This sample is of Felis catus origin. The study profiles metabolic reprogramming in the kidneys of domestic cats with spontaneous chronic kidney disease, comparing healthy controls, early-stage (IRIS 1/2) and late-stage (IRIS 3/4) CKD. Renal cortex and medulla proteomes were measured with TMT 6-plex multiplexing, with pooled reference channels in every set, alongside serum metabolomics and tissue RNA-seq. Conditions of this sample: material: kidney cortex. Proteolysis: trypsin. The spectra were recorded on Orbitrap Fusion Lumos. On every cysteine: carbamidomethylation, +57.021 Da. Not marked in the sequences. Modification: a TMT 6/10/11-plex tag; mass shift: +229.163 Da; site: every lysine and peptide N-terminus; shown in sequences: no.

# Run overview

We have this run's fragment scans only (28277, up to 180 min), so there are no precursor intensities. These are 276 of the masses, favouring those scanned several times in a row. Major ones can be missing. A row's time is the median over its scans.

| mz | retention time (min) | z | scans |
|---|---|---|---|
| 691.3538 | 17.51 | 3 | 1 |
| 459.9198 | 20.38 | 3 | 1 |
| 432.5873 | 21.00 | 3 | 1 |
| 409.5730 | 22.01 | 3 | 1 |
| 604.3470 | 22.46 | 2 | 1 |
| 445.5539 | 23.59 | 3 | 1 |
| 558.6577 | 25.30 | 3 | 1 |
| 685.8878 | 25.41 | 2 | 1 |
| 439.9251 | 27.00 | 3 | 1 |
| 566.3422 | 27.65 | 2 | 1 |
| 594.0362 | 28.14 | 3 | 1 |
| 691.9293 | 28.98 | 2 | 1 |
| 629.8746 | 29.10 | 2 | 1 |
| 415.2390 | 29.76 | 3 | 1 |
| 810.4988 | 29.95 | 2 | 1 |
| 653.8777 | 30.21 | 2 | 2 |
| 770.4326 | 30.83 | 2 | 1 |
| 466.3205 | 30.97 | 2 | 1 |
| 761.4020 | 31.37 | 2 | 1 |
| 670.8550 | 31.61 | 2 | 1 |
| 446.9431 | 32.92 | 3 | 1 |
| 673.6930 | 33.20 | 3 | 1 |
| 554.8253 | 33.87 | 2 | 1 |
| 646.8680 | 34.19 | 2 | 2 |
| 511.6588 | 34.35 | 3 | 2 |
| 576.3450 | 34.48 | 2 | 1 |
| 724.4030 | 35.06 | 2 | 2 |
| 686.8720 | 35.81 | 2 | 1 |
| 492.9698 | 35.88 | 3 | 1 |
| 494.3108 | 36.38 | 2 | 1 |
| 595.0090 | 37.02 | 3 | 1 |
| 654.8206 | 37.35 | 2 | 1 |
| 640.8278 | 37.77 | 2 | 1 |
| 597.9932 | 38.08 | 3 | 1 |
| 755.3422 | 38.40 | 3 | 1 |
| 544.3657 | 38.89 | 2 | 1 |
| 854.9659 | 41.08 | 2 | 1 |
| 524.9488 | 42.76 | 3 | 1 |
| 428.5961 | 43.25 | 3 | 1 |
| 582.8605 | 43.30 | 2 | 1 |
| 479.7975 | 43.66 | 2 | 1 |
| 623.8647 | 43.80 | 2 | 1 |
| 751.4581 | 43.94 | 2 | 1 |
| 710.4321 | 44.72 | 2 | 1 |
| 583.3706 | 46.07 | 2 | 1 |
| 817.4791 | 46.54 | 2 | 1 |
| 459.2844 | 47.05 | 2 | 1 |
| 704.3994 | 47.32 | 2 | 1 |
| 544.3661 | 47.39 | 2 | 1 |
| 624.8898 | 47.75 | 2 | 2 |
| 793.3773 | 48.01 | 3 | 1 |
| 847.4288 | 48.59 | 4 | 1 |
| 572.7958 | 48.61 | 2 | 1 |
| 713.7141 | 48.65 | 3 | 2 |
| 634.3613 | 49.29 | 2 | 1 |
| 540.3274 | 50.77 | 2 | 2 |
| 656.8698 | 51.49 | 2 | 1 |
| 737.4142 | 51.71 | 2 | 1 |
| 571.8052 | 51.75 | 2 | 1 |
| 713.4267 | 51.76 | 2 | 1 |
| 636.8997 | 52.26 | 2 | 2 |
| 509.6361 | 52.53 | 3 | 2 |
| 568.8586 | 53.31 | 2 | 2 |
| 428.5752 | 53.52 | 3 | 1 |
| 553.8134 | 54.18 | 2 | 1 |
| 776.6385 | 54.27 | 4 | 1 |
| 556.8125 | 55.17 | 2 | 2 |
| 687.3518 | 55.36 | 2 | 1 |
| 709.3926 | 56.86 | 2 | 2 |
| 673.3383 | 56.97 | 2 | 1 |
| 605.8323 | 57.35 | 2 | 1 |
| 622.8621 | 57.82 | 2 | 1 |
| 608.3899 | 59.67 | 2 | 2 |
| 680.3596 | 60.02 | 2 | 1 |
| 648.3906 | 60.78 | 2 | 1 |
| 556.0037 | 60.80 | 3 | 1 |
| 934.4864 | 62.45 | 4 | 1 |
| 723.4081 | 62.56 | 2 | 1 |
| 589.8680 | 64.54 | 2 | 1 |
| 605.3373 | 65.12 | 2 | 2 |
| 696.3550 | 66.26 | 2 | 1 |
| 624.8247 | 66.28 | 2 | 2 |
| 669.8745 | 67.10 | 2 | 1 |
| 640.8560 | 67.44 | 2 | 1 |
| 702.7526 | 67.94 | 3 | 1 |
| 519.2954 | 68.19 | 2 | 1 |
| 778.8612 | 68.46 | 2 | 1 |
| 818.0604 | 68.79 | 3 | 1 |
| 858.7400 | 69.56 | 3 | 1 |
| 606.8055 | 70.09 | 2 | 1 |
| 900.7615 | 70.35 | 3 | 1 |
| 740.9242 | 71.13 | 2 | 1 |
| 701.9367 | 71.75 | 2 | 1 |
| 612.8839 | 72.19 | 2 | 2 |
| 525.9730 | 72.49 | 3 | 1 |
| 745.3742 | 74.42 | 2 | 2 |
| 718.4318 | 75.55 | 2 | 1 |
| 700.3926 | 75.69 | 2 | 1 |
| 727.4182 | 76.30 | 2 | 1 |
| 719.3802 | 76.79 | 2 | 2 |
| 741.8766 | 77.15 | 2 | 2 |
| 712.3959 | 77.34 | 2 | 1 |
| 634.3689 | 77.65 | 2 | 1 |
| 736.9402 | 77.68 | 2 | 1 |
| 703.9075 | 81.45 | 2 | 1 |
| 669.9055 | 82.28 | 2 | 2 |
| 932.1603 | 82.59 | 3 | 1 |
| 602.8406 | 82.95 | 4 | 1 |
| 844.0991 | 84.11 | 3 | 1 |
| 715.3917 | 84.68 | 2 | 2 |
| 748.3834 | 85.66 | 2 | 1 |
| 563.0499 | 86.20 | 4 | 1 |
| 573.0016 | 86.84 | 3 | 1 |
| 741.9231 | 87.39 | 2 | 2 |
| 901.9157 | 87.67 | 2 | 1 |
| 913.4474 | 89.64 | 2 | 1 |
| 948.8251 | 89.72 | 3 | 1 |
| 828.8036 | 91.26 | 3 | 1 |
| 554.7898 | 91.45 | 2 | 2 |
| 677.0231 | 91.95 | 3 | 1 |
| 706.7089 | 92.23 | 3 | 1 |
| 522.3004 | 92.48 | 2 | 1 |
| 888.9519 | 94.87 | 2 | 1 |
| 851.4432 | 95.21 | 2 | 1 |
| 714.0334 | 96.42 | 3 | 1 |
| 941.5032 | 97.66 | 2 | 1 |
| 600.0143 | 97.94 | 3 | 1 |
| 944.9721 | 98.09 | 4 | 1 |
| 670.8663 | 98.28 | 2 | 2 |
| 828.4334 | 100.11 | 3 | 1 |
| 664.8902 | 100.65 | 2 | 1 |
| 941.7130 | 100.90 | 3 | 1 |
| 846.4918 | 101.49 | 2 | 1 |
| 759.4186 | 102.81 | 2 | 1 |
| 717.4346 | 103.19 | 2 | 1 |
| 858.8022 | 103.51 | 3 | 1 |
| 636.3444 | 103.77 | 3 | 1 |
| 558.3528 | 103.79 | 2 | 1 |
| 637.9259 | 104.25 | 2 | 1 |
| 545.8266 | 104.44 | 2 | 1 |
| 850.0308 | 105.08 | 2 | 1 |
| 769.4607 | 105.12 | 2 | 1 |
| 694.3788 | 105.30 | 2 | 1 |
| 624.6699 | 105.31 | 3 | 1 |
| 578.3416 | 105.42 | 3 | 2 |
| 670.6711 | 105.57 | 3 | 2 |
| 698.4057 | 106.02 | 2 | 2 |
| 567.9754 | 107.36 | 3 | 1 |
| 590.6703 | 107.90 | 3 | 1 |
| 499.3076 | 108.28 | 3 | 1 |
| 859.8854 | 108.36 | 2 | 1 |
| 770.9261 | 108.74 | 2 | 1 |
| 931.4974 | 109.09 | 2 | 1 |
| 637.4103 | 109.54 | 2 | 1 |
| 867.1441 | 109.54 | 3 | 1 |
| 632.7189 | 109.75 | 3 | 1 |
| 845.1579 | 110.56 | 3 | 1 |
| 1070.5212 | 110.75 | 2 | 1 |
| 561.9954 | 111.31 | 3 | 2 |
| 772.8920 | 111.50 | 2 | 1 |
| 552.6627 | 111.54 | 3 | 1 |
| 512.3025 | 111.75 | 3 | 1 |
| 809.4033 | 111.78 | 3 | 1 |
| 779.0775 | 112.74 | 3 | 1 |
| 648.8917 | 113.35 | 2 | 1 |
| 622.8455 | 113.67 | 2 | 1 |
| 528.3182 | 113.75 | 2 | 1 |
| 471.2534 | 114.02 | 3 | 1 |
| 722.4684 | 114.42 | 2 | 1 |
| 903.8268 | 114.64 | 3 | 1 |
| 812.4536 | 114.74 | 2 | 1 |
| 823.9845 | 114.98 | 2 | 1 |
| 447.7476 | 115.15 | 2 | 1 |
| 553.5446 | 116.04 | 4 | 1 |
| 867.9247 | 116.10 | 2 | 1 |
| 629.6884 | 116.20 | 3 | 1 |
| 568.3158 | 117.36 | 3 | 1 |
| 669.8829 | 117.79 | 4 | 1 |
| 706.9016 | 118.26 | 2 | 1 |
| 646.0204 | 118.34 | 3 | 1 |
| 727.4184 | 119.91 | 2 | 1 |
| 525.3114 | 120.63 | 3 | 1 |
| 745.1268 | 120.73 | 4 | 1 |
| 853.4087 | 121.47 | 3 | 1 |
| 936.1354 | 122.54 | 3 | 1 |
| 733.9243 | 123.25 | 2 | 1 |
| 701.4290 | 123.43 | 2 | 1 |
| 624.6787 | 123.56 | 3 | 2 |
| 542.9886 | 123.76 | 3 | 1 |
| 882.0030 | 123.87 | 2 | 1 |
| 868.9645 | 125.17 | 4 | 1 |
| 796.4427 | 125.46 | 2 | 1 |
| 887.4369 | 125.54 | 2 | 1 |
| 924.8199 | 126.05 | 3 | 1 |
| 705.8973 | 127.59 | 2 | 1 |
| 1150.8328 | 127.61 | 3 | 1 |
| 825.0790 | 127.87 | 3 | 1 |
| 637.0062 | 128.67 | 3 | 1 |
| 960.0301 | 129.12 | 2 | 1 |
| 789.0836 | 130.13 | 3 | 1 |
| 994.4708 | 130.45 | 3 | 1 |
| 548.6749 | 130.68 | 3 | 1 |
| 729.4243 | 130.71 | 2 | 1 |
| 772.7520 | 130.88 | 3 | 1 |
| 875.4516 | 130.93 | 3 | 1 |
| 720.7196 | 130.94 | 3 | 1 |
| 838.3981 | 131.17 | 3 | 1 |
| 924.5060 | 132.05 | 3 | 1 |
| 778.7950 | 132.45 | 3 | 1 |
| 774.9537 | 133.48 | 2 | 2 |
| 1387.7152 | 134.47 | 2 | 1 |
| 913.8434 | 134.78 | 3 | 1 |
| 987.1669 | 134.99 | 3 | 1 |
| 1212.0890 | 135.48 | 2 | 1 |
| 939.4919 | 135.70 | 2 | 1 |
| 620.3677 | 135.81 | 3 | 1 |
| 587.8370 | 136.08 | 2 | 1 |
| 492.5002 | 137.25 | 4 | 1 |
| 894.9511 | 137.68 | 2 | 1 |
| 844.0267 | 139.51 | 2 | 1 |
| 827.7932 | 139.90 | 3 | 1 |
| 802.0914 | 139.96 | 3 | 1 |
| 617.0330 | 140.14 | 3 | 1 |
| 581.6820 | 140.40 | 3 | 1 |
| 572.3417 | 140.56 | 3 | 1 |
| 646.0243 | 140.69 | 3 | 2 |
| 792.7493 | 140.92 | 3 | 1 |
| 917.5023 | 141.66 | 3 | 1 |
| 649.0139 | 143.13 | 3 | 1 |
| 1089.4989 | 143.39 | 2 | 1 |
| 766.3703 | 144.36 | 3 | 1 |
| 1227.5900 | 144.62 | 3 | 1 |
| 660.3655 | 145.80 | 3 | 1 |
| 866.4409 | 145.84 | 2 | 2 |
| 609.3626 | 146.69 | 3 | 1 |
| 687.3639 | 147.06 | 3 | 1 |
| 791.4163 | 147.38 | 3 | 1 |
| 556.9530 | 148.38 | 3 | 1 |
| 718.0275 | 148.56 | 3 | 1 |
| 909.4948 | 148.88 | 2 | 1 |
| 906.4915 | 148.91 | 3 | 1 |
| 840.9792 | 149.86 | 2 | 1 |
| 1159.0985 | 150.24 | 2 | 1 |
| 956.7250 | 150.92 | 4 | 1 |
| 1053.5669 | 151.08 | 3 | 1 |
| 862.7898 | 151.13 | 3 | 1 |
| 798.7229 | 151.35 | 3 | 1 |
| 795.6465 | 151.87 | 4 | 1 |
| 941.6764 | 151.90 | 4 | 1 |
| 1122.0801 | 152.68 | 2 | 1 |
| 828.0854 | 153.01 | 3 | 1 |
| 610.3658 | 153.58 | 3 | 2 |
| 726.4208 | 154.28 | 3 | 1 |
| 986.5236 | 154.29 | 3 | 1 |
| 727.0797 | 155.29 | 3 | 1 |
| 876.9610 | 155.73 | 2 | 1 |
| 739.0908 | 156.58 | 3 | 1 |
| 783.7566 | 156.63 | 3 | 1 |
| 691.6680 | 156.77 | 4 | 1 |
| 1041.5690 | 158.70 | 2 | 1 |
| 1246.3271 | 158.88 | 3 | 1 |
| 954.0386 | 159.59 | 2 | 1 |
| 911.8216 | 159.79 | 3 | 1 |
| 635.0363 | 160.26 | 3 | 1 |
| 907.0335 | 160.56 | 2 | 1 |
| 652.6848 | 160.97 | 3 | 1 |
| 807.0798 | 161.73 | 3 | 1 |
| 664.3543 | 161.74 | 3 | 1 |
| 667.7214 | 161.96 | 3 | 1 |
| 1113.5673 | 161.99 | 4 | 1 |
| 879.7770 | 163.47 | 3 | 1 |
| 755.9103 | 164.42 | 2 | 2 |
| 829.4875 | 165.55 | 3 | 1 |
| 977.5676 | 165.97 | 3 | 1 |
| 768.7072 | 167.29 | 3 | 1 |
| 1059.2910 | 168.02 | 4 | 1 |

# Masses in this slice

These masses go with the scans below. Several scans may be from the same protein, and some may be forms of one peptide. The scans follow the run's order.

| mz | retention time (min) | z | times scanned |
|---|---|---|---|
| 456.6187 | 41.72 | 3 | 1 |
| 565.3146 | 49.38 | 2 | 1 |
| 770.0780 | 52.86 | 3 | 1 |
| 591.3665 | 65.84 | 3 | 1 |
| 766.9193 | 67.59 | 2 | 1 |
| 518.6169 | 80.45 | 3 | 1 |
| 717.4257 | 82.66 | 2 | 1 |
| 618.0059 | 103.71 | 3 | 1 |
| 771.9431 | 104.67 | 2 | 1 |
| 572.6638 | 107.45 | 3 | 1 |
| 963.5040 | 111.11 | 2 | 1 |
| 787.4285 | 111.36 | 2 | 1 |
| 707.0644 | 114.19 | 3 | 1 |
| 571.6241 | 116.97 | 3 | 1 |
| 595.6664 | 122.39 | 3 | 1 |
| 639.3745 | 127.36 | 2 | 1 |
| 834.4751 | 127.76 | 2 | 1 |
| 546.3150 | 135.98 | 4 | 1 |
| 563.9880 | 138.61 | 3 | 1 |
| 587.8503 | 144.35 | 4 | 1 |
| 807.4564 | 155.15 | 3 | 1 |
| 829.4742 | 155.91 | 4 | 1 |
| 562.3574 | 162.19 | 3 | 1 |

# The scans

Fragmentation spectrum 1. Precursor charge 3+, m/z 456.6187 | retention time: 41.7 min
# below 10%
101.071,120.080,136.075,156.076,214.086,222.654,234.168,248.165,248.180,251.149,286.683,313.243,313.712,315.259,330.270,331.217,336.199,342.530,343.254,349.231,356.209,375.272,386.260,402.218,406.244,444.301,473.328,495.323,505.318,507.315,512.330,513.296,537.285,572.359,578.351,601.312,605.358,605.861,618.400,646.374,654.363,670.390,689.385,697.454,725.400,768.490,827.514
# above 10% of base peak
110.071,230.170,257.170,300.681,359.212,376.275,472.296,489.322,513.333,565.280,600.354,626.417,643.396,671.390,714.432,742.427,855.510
Putative IDs:
- EIQAALHK (99%)
Source protein: Cytochrome P450 family 27 subfamily A member 1 (CYP27A1, A0ABI7YXW6)
What each peak is: imm. Q 101.071; imm. H 110.071; intact tag 230.170; internal-LH 251.149; y2++ 257.170; y3++ 313.712; a1+ 331.217; y4++ 349.231; b1+ 359.212; y1+ 376.275; a2+ 444.301; b2+ 472.296; y2-H2O+ 495.323; y7++ 505.318; y2+ 513.333; a3+ 572.359; b3+ 600.354; y3+ 626.417; a4+ 643.396; b4-NH3+ 654.363; b4+ 671.390; y4+ 697.454; a5+ 714.432; b5-NH3+ 725.400; b5+ 742.427; y5+ 768.490; a6+ 827.514; b6+ 855.510

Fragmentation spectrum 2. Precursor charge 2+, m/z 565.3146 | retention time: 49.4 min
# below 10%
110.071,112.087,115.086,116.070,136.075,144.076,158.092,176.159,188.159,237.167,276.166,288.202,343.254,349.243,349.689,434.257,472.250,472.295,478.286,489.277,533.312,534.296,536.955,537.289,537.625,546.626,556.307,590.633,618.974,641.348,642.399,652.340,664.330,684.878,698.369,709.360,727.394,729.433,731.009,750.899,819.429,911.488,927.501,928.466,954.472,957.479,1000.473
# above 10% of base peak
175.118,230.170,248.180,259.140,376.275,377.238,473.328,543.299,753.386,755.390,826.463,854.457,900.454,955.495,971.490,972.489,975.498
Putative IDs:
- FTYGGVTR (99%)
Source protein: Joining chain of multimeric IgA and IgM (AK6, A0ABI7X8W1)
What each peak is: imm. R-NH3 112.087; imm. Y 136.075; y1-NH3+ 158.092; y1+ 175.118; intact tag 230.170; y2-NH3+ 259.140; y2+ 276.166; a1+ 349.243; b1+ 377.238; y5-NH3+ 472.250; b2+ 478.286; y5+ 489.277; precursor-H2O++ 556.307; b3+ 641.348; y6+ 652.340; b4+ 698.369; a5+ 727.394; y7+ 753.386; b5+ 755.390; a6+ 826.463; b6+ 854.457

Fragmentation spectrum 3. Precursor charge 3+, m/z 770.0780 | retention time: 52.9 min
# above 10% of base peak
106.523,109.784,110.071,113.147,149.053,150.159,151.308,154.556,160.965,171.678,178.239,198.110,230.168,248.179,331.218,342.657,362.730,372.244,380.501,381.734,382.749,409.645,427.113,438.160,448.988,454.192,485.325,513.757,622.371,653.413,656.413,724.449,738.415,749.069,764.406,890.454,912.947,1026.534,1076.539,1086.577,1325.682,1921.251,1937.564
Putative IDs:
- AAIPAAVSATAETPGNGPGDRR (90%)
Source protein: Cytochrome P450 family 27 subfamily A member 1 (CYP27A1, A0ABI7YXW6)
What each peak is: intact tag 230.168; y2+ 331.218; b2+ 372.244; b3+ 485.325; y10++ 513.757; b5+ 653.413; b6+ 724.449; precursor-NH3+++ 764.406

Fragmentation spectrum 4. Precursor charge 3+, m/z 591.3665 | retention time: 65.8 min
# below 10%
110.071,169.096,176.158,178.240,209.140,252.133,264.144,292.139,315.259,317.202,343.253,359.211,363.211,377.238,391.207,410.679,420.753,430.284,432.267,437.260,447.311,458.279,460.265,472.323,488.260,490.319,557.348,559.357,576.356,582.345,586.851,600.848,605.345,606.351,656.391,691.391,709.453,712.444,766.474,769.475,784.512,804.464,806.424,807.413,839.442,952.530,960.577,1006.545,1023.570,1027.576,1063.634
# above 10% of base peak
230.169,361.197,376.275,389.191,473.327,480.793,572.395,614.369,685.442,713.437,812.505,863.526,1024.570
Putative IDs:
- EVVGVVPPGHVPK (99%)
Source protein: Cytochrome P450 family 27 subfamily A member 1 (CYP27A1, A0ABI7YXW6)
What each peak is: imm. H 110.071; intact tag 230.169; internal-PPG 252.133; internal-PGH 292.139; b1+ 359.211; y1+ 376.275; internal-PPGH 389.191; internal-PGHV 391.207; a2+ 430.284; y6++ 432.267; b2+ 458.279; y2+ 473.327; y7++ 480.793; internal-PPGHV 488.260; b3+ 557.348; y3+ 572.395; b10++ 600.848; b4+ 614.369; a5+ 685.442; y4+ 709.453; b5+ 713.437; y5+ 766.474; a6+ 784.512; b6+ 812.505; y6+ 863.526; y7+ 960.577; b9+ 1063.634

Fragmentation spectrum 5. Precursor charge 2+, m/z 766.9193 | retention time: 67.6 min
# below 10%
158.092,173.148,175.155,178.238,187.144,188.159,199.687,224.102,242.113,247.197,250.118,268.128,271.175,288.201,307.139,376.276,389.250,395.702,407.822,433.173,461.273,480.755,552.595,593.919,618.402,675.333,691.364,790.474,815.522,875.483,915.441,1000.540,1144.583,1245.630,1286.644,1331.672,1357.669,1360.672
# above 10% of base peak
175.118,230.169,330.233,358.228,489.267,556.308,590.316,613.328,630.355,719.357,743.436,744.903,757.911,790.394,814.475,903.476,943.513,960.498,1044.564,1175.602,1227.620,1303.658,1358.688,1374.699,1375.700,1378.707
Putative IDs:
- QMTEALGPSTIR (99%)
Source protein: Major vault protein (MVP, A0ABI7ZBV4)
What each peak is: y1-NH3+ 158.092; y1+ 175.118; internal-GPS-H2O 224.102; intact tag 230.169; internal-GPS 242.113; y2-NH3+ 271.175; y2+ 288.201; a1+ 330.233; b1+ 358.228; y3+ 389.250; internal-MTEA 433.173; a2+ 461.273; b2+ 489.267; y5-NH3+ 556.308; b3+ 590.316; y6-NH3+ 613.328; y6+ 630.355; a4+ 691.364; b4+ 719.357; y7+ 743.436; precursor-H2O++ 757.911; b5+ 790.394; y8+ 814.475; a6+ 875.483; b6+ 903.476; y9+ 943.513; b7+ 960.498; y10+ 1044.564; b9+ 1144.583; y11+ 1175.602; b10-H2O+ 1227.620; b10+ 1245.630

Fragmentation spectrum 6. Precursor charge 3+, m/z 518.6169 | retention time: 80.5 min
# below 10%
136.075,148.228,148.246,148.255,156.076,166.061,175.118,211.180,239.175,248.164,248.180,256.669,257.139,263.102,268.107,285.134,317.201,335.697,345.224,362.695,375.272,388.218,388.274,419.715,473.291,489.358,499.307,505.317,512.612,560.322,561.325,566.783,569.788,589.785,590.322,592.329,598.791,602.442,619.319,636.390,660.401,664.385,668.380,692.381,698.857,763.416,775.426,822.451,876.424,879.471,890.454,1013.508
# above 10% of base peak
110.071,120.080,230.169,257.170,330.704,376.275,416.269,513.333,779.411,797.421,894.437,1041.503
Putative IDs:
- SVTFDDFHK (99%)
Source protein: Major vault protein (MVP, A0ABI7ZBV4)
What each peak is: imm. H 110.071; imm. F 120.080; intact tag 230.169; internal-FH-CO 257.139; y2++ 257.170; internal-FD 263.102; internal-FH 285.134; b1+ 317.201; y3++ 330.704; y1+ 376.275; y4++ 388.218; a2+ 388.274; b2+ 416.269; b3-H2O+ 499.307; precursor-H2O+++ 512.612; y2+ 513.333; y7++ 569.788; b8++ 589.785; y8++ 619.319; a4+ 636.390; y3+ 660.401; b4+ 664.385; y4+ 775.426; b5+ 779.411; b6-H2O+ 876.424; y5+ 890.454; b6+ 894.437; a7+ 1013.508; b7+ 1041.503

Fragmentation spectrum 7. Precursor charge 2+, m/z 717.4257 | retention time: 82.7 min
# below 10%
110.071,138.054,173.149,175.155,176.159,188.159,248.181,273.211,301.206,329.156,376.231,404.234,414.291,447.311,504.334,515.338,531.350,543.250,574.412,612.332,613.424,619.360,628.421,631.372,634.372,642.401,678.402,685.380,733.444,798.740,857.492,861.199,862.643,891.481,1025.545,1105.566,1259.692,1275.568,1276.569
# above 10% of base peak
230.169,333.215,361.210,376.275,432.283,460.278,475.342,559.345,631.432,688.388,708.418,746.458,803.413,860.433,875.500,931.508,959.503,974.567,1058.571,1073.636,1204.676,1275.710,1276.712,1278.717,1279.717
Putative IDs:
- MVVEDGVVK (99%)
Source protein: Peroxiredoxin-5 (A0ABI7YRC6)
What each peak is: intact tag 230.169; a1+ 333.215; b1+ 361.210; y1+ 376.275; a2+ 432.283; b2+ 460.278; y2+ 475.342; a3+ 531.350; b3+ 559.345; y3+ 574.412; y4-H2O+ 613.424; y4+ 631.432; b4+ 688.388; precursor-H2O++ 708.418; y5+ 746.458; b5+ 803.413; y6-H2O+ 857.492; b6+ 860.433; y6+ 875.500; a7+ 931.508; b7+ 959.503; y7+ 974.567; b8+ 1058.571; y8+ 1073.636

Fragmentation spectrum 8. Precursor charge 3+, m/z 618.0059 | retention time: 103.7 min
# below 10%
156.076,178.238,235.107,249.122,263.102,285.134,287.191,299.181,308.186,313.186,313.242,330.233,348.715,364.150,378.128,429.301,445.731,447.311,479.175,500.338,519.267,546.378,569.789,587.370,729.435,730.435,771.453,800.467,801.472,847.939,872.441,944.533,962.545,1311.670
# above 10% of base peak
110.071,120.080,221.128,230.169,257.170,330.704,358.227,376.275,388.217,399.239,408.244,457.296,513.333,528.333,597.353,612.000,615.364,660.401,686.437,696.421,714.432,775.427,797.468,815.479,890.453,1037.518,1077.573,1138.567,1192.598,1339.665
Compared with scan 6, the neutral mass is about 298.17 Da heavier. Recurring here: scan 6's y2+, y2++, y3+, y3++, y4+, y4++, y5+ and y7++. Shifted by that mass: that scan's b1+ to 615.364 (b5+ here), b2+ to 714.432 (b6+ here), b4+ to 962.545 (b8+ here), b5+ to 1077.573 (b9+ here), b6+ to 1192.598 (b10+ here).
Putative IDs:
- GAVASVTFDDFHK (99%)
Source protein: Major vault protein (MVP, A0ABI7ZBV4)
What each peak is: imm. H 110.071; imm. F 120.080; internal-TF-CO 221.128; intact tag 230.169; internal-FD-CO 235.107; internal-TF 249.122; y2++ 257.170; internal-FD 263.102; internal-FH 285.134; b1+ 287.191; a2+ 330.233; y3++ 330.704; b2+ 358.227; internal-TFD 364.150; y1+ 376.275; internal-FDD 378.128; y4++ 388.217; a3+ 429.301; y5++ 445.731; b3+ 457.296; internal-TFDD 479.175; a4+ 500.338; y2+ 513.333; y6++ 519.267; b4+ 528.333; y7++ 569.789; a5+ 587.370; b5-H2O+ 597.353; precursor-H2O+++ 612.000; b5+ 615.364; y3+ 660.401; a6+ 686.437; b6-H2O+ 696.421; b6+ 714.432; y4+ 775.427; b7-H2O+ 797.468; b7+ 815.479; y5-H2O+ 872.441; y5+ 890.453; b8-H2O+ 944.533; b8+ 962.545; y6+ 1037.518; b9+ 1077.573; y7+ 1138.567; b10+ 1192.598; a11+ 1311.670; b11+ 1339.665

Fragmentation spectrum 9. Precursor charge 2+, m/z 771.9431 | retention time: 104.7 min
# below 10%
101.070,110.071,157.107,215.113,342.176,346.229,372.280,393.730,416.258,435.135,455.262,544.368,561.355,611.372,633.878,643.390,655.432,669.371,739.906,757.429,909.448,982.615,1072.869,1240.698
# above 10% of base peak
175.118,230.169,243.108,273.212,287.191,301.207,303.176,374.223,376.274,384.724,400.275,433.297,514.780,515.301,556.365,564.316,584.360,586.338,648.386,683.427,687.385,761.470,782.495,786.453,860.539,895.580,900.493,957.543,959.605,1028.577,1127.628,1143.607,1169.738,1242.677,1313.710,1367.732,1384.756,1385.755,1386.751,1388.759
Putative IDs:
- AVDATVNQVLAGR (99%)
Source protein: Protein disulfide-isomerase A6 (PDIA6, A0ABI7X3W3)
What each peak is: imm. Q 101.070; y1-H2O+ 157.107; y1+ 175.118; y2-NH3+ 215.113; intact tag 230.169; internal-NQ 243.108; a1+ 273.212; b1+ 301.207; y3+ 303.176; internal-VNQ 342.176; a2+ 372.280; b2+ 400.275; y4+ 416.258; internal-NQVL 455.262; b3+ 515.301; b4+ 586.338; y6+ 643.390; b5-H2O+ 669.371; b5+ 687.385; y7+ 757.429; b6+ 786.453; b7+ 900.493; y9+ 957.543; b9+ 1127.628; y11+ 1143.607; b10+ 1240.698; y12+ 1242.677

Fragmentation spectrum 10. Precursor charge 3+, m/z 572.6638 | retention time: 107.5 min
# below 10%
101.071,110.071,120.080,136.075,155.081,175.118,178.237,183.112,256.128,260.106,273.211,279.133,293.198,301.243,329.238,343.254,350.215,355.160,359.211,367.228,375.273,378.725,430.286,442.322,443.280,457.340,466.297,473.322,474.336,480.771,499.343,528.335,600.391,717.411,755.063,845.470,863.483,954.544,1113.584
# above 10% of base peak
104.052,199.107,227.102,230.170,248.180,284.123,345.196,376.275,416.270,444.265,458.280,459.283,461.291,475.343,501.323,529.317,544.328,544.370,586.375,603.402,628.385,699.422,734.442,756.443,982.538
Putative IDs:
- DLAVAGPEMQVK (99%)
Source protein: Major vault protein (MVP, A0ABI7ZBV4)
What each peak is: imm. Q 101.071; imm. M 104.052; internal-GP 155.081; internal-PE-CO 199.107; internal-PE 227.102; intact tag 230.170; internal-MQ 260.106; internal-GPE 284.123; b1+ 345.196; internal-AGPE 355.160; y4-NH3++ 359.211; y1+ 376.275; a2+ 430.286; b2+ 458.280; y2+ 475.343; y6++ 480.771; a3+ 501.323; b3+ 529.317; y3-NH3+ 586.375; a4+ 600.391; y3+ 603.402; b4+ 628.385; b5+ 699.422; y4-NH3+ 717.411; y4+ 734.442; b6+ 756.443; y5-H2O+ 845.470; y5+ 863.483; a8+ 954.544; b8+ 982.538; b9+ 1113.584

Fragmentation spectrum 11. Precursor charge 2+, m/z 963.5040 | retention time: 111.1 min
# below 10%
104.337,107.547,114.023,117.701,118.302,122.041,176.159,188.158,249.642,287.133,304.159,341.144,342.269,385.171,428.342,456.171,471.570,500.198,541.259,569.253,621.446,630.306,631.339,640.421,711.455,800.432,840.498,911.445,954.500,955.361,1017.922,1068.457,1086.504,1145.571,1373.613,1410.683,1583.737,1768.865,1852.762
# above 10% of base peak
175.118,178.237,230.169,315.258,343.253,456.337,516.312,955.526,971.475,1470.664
Putative IDs:
- IIPSAEDPNEDIVER (99%)
Source protein: Joining chain of multimeric IgA and IgM (AK6, A0ABI7X8W1)
What each peak is: y1+ 175.118; intact tag 230.169; y2-NH3+ 287.133; y2+ 304.159; a1+ 315.258; internal-PNE 341.144; b1+ 343.253; internal-PSAE 385.171; a2+ 428.342; internal-EDPN 456.171; b2+ 456.337; internal-PSAED 500.198; y4+ 516.312; internal-PNEDI 569.253; y5+ 631.339; b4+ 640.421; b5+ 711.455; b6+ 840.498; precursor-H2O++ 954.500; b7+ 955.526; y8+ 971.475; y9+ 1086.504; y12+ 1373.613; b11+ 1410.683; y13+ 1470.664; y14+ 1583.737

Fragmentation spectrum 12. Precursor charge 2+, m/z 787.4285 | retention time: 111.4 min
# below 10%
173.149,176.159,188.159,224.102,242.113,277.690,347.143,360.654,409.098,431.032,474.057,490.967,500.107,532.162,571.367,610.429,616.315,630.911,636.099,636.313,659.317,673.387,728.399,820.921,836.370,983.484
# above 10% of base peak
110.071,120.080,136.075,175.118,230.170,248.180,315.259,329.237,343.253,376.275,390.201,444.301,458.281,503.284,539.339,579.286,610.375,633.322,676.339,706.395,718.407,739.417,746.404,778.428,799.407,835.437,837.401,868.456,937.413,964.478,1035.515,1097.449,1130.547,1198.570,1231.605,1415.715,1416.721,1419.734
Putative IDs:
- LTFDEEAYK (99%)
Source protein: Protein HTATIP2 (HTATIP2, A0ABI7Z7N9)
What each peak is: imm. F 120.080; imm. Y 136.075; intact tag 230.170; a1+ 315.259; b1+ 343.253; y1+ 376.275; b2+ 444.301; y2+ 539.339; y3+ 610.375; b4+ 706.395; y4+ 739.417; precursor-H2O++ 778.428; b5+ 835.437; y5+ 868.456; b6+ 964.478; y6+ 983.484; b7+ 1035.515; y7+ 1130.547; b8+ 1198.570; y8+ 1231.605

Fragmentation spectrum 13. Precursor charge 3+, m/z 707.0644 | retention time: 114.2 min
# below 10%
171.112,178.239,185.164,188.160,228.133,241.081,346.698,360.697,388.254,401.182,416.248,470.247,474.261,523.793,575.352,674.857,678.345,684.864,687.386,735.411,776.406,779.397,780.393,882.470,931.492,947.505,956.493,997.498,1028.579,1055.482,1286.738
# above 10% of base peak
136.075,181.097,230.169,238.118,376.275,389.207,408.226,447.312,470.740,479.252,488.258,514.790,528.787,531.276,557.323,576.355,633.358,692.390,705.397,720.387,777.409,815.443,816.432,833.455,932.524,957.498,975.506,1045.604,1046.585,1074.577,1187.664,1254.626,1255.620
Putative IDs:
- VGGNYGPTVLVQEEAK (99%)
Source protein: Branched-chain-amino-acid aminotransferase (BCAT2, A0ABI8AA92)
What each peak is: imm. Y 136.075; internal-VQ 228.133; intact tag 230.169; y1+ 376.275; y5-H2O++ 408.226; y2+ 447.312; y7-NH3++ 514.790; b4+ 557.323; y3+ 576.355; y4-H2O+ 687.386; a5+ 692.390; y4+ 705.397; b5+ 720.387; b6+ 777.409; y5-H2O+ 815.443; y5-NH3+ 816.432; y5+ 833.455; y6+ 932.524; b8-H2O+ 957.498; b8+ 975.506; y7-NH3+ 1028.579; y7+ 1045.604; a9+ 1046.585; b9+ 1074.577; b10+ 1187.664; b11+ 1286.738

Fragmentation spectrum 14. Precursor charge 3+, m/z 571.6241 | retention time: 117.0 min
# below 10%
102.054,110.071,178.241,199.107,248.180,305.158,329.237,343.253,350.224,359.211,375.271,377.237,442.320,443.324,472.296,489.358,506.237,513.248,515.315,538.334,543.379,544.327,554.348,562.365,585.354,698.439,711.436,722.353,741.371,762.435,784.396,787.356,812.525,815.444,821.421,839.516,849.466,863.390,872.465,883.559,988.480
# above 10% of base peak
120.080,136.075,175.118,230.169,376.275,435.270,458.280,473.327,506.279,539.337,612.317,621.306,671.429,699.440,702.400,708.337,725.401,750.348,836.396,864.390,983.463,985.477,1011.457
Putative IDs:
- FEDENFYYK (99%)
Source protein: Peptidyl-prolyl cis-trans isomerase D (PPID, G3XEW7)
What each peak is: imm. E 102.054; imm. F 120.080; imm. Y 136.075; intact tag 230.169; y1+ 376.275; b1+ 377.237; b2+ 506.279; y2+ 539.337; b3+ 621.306; y3+ 702.400; a4+ 722.353; b4+ 750.348; a5+ 836.396; y4+ 849.466; b5+ 864.390; a6+ 983.463; b6+ 1011.457

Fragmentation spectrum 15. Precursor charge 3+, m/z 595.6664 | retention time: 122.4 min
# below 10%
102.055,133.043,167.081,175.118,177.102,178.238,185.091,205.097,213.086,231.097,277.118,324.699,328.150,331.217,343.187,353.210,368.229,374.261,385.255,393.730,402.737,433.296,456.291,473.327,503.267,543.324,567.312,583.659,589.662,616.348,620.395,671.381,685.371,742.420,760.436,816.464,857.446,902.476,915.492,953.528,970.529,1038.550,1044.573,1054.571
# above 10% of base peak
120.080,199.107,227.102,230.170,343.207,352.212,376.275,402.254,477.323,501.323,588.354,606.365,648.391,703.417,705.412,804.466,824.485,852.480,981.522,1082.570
Putative IDs:
- TAVFGFETPETK (99%)
Source protein: Major vault protein (MVP, A0ABI7ZBV4)
What each peak is: imm. E 102.055; imm. F 120.080; internal-FG-CO 177.102; internal-TP 199.107; internal-FG 205.097; internal-ET-H2O 213.086; internal-PE 227.102; intact tag 230.170; internal-ET 231.097; internal-FE 277.118; internal-ETP 328.150; b1+ 331.217; y4-H2O++ 343.207; y4++ 352.212; a2+ 374.261; y1+ 376.275; y5-H2O++ 393.730; b2+ 402.254; y5++ 402.737; a3+ 473.327; y2+ 477.323; b3+ 501.323; y3-H2O+ 588.354; precursor-H2O+++ 589.662; y3+ 606.365; a4+ 620.395; b4+ 648.391; y4+ 703.417; b5+ 705.412; y5+ 804.466; a6+ 824.485; b6+ 852.480; y6-H2O+ 915.492; a7+ 953.528; b7+ 981.522; a8+ 1054.571; b8+ 1082.570

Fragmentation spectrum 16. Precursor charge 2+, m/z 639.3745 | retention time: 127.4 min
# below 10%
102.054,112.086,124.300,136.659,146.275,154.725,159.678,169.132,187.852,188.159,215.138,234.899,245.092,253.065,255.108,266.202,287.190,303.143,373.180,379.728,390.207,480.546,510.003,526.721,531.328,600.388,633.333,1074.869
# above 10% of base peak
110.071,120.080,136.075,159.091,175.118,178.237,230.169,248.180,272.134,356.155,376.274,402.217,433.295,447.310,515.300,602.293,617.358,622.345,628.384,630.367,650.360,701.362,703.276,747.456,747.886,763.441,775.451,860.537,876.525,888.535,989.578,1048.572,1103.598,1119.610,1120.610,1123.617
Putative IDs:
- GDLLFLTNR (99%)
Source protein: Signal peptidase complex catalytic subunit SEC11 (SEC11A, A0ABI7YVE0)
What each peak is: imm. R-NH3 112.086; imm. F 120.080; y1+ 175.118; internal-LT 215.138; intact tag 230.169; y2-NH3+ 272.134; b1+ 287.190; y3-NH3+ 373.180; y3+ 390.207; b2+ 402.217; b3+ 515.300; a4+ 600.388; b4+ 628.384; precursor-H2O++ 630.367; y5-NH3+ 633.333; y5+ 650.360; a5+ 747.456; y6+ 763.441; b5+ 775.451; a6+ 860.537; y7+ 876.525; b6+ 888.535; b7+ 989.578

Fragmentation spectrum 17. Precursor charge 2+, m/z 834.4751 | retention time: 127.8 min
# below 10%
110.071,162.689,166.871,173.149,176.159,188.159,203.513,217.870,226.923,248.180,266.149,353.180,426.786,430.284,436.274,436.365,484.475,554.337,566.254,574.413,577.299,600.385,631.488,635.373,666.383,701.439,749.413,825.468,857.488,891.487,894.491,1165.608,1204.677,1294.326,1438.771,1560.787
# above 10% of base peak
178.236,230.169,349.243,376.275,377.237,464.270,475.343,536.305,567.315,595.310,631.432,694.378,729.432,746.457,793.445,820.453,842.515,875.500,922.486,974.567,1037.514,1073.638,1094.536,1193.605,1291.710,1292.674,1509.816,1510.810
Against scan 7, the neutral mass is about 234.10 Da heavier. The peaks in common include scan 7's y1+, y2+, y3+, y4+, y5+, y6+, y7+ and y8+. Moved by the same mass: that scan's b1+ to 595.310 (b3+ here), b2+ to 694.378 (b4+ here), b3+ to 793.445 (b5+ here), b4+ to 922.486 (b6+ here), b5+ to 1037.514 (b7+ here).
Putative IDs:
- FSMVVEDGVVK (99%)
Source protein: Peroxiredoxin-5 (A0ABI7YRC6)
What each peak is: intact tag 230.169; a1+ 349.243; y1+ 376.275; b1+ 377.237; a2+ 436.274; b2+ 464.270; y2+ 475.343; a3+ 567.315; y3+ 574.413; b3-H2O+ 577.299; b3+ 595.310; y4+ 631.432; a4+ 666.383; b4+ 694.378; y5-NH3+ 729.432; y5+ 746.457; b5+ 793.445; precursor-H2O++ 825.468; y6-H2O+ 857.488; y6+ 875.500; a6+ 894.491; b6+ 922.486; y7+ 974.567; b7+ 1037.514; y8+ 1073.638; b8+ 1094.536; a9+ 1165.608; b9+ 1193.605; y9+ 1204.677; y10+ 1291.710; b10+ 1292.674

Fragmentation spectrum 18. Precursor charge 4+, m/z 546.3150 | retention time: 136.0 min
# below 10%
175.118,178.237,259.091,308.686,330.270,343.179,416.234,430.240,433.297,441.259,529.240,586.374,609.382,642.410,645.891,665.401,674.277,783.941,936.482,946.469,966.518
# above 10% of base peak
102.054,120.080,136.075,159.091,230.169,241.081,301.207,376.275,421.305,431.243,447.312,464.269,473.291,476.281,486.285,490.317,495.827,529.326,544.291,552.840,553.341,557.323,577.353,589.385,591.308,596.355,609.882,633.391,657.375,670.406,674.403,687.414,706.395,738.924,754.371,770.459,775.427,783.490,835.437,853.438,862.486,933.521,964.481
Putative IDs:
- AYLEEELDKWAK (99%)
Source protein: Kynureninase (KYNU, A0ABI7ZBI4)
What each peak is: imm. E 102.054; imm. Y 136.075; imm. W 159.091; intact tag 230.169; internal-EE-H2O 241.081; internal-EE 259.091; b1+ 301.207; y3-NH3++ 308.686; y1+ 376.275; y2+ 447.312; b2+ 464.269; internal-DK 473.291; y4++ 495.827; y5++ 553.341; b3+ 577.353; internal-LDK 586.374; y6++ 609.882; y3+ 633.391; y7-H2O++ 665.401; y7++ 674.403; b4+ 706.395; y8++ 738.924; b9++ 775.427; b5+ 835.437; a6+ 936.482; b6-H2O+ 946.469; b6+ 964.481

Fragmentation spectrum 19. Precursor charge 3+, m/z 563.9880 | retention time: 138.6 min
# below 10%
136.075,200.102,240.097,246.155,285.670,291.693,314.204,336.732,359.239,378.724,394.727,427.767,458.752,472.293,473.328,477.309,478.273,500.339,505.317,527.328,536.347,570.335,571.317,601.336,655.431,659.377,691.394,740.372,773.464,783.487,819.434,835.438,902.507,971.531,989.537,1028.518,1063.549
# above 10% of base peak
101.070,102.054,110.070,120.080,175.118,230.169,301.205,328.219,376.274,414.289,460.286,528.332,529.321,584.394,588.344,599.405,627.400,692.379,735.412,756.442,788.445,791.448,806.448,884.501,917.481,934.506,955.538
Putative IDs:
- AINVEQAFQTIAR (99%)
Source protein: Ras-related protein Rab-7a (RAB7A, A0ABI7WWQ7)
What each peak is: imm. Q 101.070; imm. E 102.054; imm. F 120.080; y1+ 175.118; internal-QA 200.102; intact tag 230.169; y2+ 246.155; y5-H2O++ 285.670; b1+ 301.205; y3+ 359.239; y7-H2O++ 394.727; b2+ 414.289; y8-H2O++ 458.752; y4+ 460.286; a3+ 500.339; b3+ 528.332; y5-H2O+ 570.335; y5-NH3+ 571.317; y5+ 588.344; a4+ 599.405; b4+ 627.400; y6+ 735.412; b5+ 756.442; y7-H2O+ 788.445; y7+ 806.448; b6+ 884.501; y8-NH3+ 917.481; y8+ 934.506; b7+ 955.538; y9+ 1063.549

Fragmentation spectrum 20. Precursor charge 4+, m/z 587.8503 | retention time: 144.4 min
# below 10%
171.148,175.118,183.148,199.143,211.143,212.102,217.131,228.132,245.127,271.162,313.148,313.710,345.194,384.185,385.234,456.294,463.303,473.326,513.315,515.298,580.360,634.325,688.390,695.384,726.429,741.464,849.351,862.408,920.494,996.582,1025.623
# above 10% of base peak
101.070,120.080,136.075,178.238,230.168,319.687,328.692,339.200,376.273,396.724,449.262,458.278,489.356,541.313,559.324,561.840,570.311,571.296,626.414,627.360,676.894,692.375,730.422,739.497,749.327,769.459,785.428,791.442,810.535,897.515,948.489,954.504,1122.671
Putative IDs:
- DITPLQVVMPNTALHLK (99%)
Source protein: Major vault protein (MVP, A0ABI7ZBV4)
What each peak is: imm. Q 101.070; internal-VV-CO 171.148; internal-PL-CO 183.148; internal-VV 199.143; internal-PL 211.143; internal-PN 212.102; internal-QV 228.132; intact tag 230.168; internal-PNT 313.148; y3++ 313.710; internal-PLQ 339.200; b1+ 345.194; y1+ 376.273; internal-PNTA 384.185; y6++ 456.294; b2+ 458.278; y2+ 489.356; y7++ 513.315; b3-H2O+ 541.313; b3+ 559.324; y8++ 561.840; y3+ 626.414; y9++ 627.360; internal-PNTALH 634.325; y10++ 676.894; y11++ 726.429; y4+ 739.497; a5+ 741.464; b5+ 769.459; y5+ 810.535; b6+ 897.515; b7+ 996.582; y7+ 1025.623; y8+ 1122.671

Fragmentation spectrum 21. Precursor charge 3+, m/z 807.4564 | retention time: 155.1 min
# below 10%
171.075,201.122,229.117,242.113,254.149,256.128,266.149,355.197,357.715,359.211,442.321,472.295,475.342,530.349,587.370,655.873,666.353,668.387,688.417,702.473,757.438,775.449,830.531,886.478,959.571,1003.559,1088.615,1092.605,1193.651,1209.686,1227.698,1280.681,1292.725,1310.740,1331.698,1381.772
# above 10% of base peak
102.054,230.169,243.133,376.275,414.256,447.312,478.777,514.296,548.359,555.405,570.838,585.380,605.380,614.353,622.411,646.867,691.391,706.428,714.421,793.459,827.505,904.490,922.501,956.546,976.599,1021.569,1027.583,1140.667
Putative IDs:
- ELLELEALSTAVESTGTAK (99%)
Source protein: Major vault protein (MVP, A0ABI7ZBV4)
What each peak is: imm. E 102.054; internal-LS 201.122; internal-VE 229.117; intact tag 230.169; internal-LE 243.133; b1+ 359.211; y1+ 376.275; y2+ 447.312; b2+ 472.295; y3-H2O+ 530.349; y3+ 548.359; b3+ 585.380; y4-H2O+ 587.370; y4+ 605.380; y5-H2O+ 688.417; y5+ 706.428; b4+ 714.421; y6-H2O+ 775.449; y6+ 793.459; b5+ 827.505; y7-H2O+ 904.490; y7+ 922.501; b6+ 956.546; y8-H2O+ 1003.559; y8+ 1021.569; b7+ 1027.583; y9+ 1092.605; b8+ 1140.667; y10+ 1193.651; b9-H2O+ 1209.686; b9+ 1227.698; y11+ 1280.681; b10-H2O+ 1310.740; b11-H2O+ 1381.772

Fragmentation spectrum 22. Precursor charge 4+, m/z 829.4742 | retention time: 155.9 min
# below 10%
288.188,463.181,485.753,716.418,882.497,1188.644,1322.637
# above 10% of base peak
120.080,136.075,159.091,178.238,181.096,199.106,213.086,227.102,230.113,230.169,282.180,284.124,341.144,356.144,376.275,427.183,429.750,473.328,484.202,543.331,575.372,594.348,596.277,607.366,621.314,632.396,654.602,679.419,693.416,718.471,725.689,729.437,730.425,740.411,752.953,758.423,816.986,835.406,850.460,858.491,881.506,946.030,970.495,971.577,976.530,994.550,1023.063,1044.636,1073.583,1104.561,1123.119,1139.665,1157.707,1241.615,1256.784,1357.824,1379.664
Putative IDs:
- VVFGPELVSLGPEEQFTVLSLSAGRPK (99%)
Source protein: Major vault protein (MVP, A0ABI7ZBV4)
What each peak is: imm. F 120.080; internal-PE-CO 199.106; internal-PE 227.102; intact tag 230.169; y6+++ 282.180; internal-GPE 284.124; internal-PEE 356.144; y1+ 376.275; y2+ 473.328; internal-PEEQ 484.202; b3+ 575.372; b4+ 632.396; y11++ 679.419; y12++ 752.953; y13++ 816.986; b6+ 858.491; y14++ 881.506; y15++ 946.030; b7+ 971.577; y16++ 994.550; y17++ 1023.063; y8+ 1044.636; y19++ 1123.119; b9-H2O+ 1139.665; y9+ 1157.707; y10+ 1256.784; y11+ 1357.824

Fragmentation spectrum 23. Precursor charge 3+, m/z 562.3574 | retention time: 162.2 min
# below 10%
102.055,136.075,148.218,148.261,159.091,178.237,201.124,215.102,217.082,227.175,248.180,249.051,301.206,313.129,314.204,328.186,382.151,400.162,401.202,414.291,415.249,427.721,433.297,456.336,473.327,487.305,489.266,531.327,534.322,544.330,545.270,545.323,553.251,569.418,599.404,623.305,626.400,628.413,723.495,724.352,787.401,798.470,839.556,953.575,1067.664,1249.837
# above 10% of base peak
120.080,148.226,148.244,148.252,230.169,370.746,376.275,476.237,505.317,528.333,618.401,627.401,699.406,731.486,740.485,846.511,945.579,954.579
Putative IDs:
- ALNVIVDLLEK (99%)
Source protein: Secernin 3 (SCRN3, A0ABI7ZBR8)
What each peak is: imm. E 102.055; internal-VD 215.102; internal-LL 227.175; intact tag 230.169; b1+ 301.206; internal-IVD 328.186; y1+ 376.275; b2+ 414.291; y5-NH3++ 415.249; y2-H2O+ 487.305; y2+ 505.317; b3+ 528.333; a4+ 599.404; y3+ 618.401; b4+ 627.401; y4+ 731.486; b5+ 740.485; b6+ 839.556; y5+ 846.511; y6+ 945.579; b7+ 954.579; b8+ 1067.664

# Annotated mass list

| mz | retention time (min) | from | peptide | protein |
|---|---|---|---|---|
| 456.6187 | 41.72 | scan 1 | EIQAALHK | CYP27A1 |
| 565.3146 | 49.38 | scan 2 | FTYGGVTR | AK6 |
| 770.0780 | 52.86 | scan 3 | AAIPAAVSATAETPGNGPGDRR | CYP27A1 |
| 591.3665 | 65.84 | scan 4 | EVVGVVPPGHVPK | CYP27A1 |
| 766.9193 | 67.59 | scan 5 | QMTEALGPSTIR | MVP |
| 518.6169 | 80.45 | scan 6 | SVTFDDFHK | MVP |
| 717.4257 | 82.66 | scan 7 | MVVEDGVVK | Peroxiredoxin-5 (A0ABI7YRC6) |
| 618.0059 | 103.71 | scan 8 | GAVASVTFDDFHK | MVP |
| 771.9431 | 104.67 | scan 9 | AVDATVNQVLAGR | PDIA6 |
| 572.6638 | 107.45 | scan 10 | DLAVAGPEMQVK | MVP |
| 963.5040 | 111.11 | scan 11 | IIPSAEDPNEDIVER | AK6 |
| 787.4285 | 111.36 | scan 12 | LTFDEEAYK | HTATIP2 |
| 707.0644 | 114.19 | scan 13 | VGGNYGPTVLVQEEAK | BCAT2 |
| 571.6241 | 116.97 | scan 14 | FEDENFYYK | PPID |
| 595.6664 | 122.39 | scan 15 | TAVFGFETPETK | MVP |
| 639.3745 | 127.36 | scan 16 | GDLLFLTNR | SEC11A |
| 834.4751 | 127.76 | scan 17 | FSMVVEDGVVK | Peroxiredoxin-5 (A0ABI7YRC6) |
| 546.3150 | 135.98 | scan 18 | AYLEEELDKWAK | KYNU |
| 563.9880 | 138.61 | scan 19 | AINVEQAFQTIAR | RAB7A |
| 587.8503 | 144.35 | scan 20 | DITPLQVVMPNTALHLK | MVP |
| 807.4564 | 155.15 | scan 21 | ELLELEALSTAVESTGTAK | MVP |
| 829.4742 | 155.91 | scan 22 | VVFGPELVSLGPEEQFTVLSLSAGRPK | MVP |
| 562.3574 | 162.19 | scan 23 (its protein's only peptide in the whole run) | ALNVIVDLLEK | SCRN3 (rests on one peptide) |

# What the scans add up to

- Scans 1, 3 and 4: 3 peptides of Cytochrome P450 family 27 subfamily A member 1 (CYP27A1, A0ABI7YXW6). These scans cover residues 35-56 and 359-379 of its 535 residues.
- Scans 2 and 11: 2 peptides of Joining chain of multimeric IgA and IgM (AK6, A0ABI7X8W1). These scans cover residues 114-128 and 206-213 of its 227 residues.
- Scans 5, 6, 8, 10, 15, 20, 21 and 22: 8 peptides of Major vault protein (MVP, A0ABI7ZBV4). These scans cover residues 108-124, 480-506, 581-593, 601-612, 705-723 and 797-820 of its 890 residues.
- Scans 7 and 17: 2 peptides of Peroxiredoxin-5 (A0ABI7YRC6). These scans cover residues 127-137 of its 160 residues.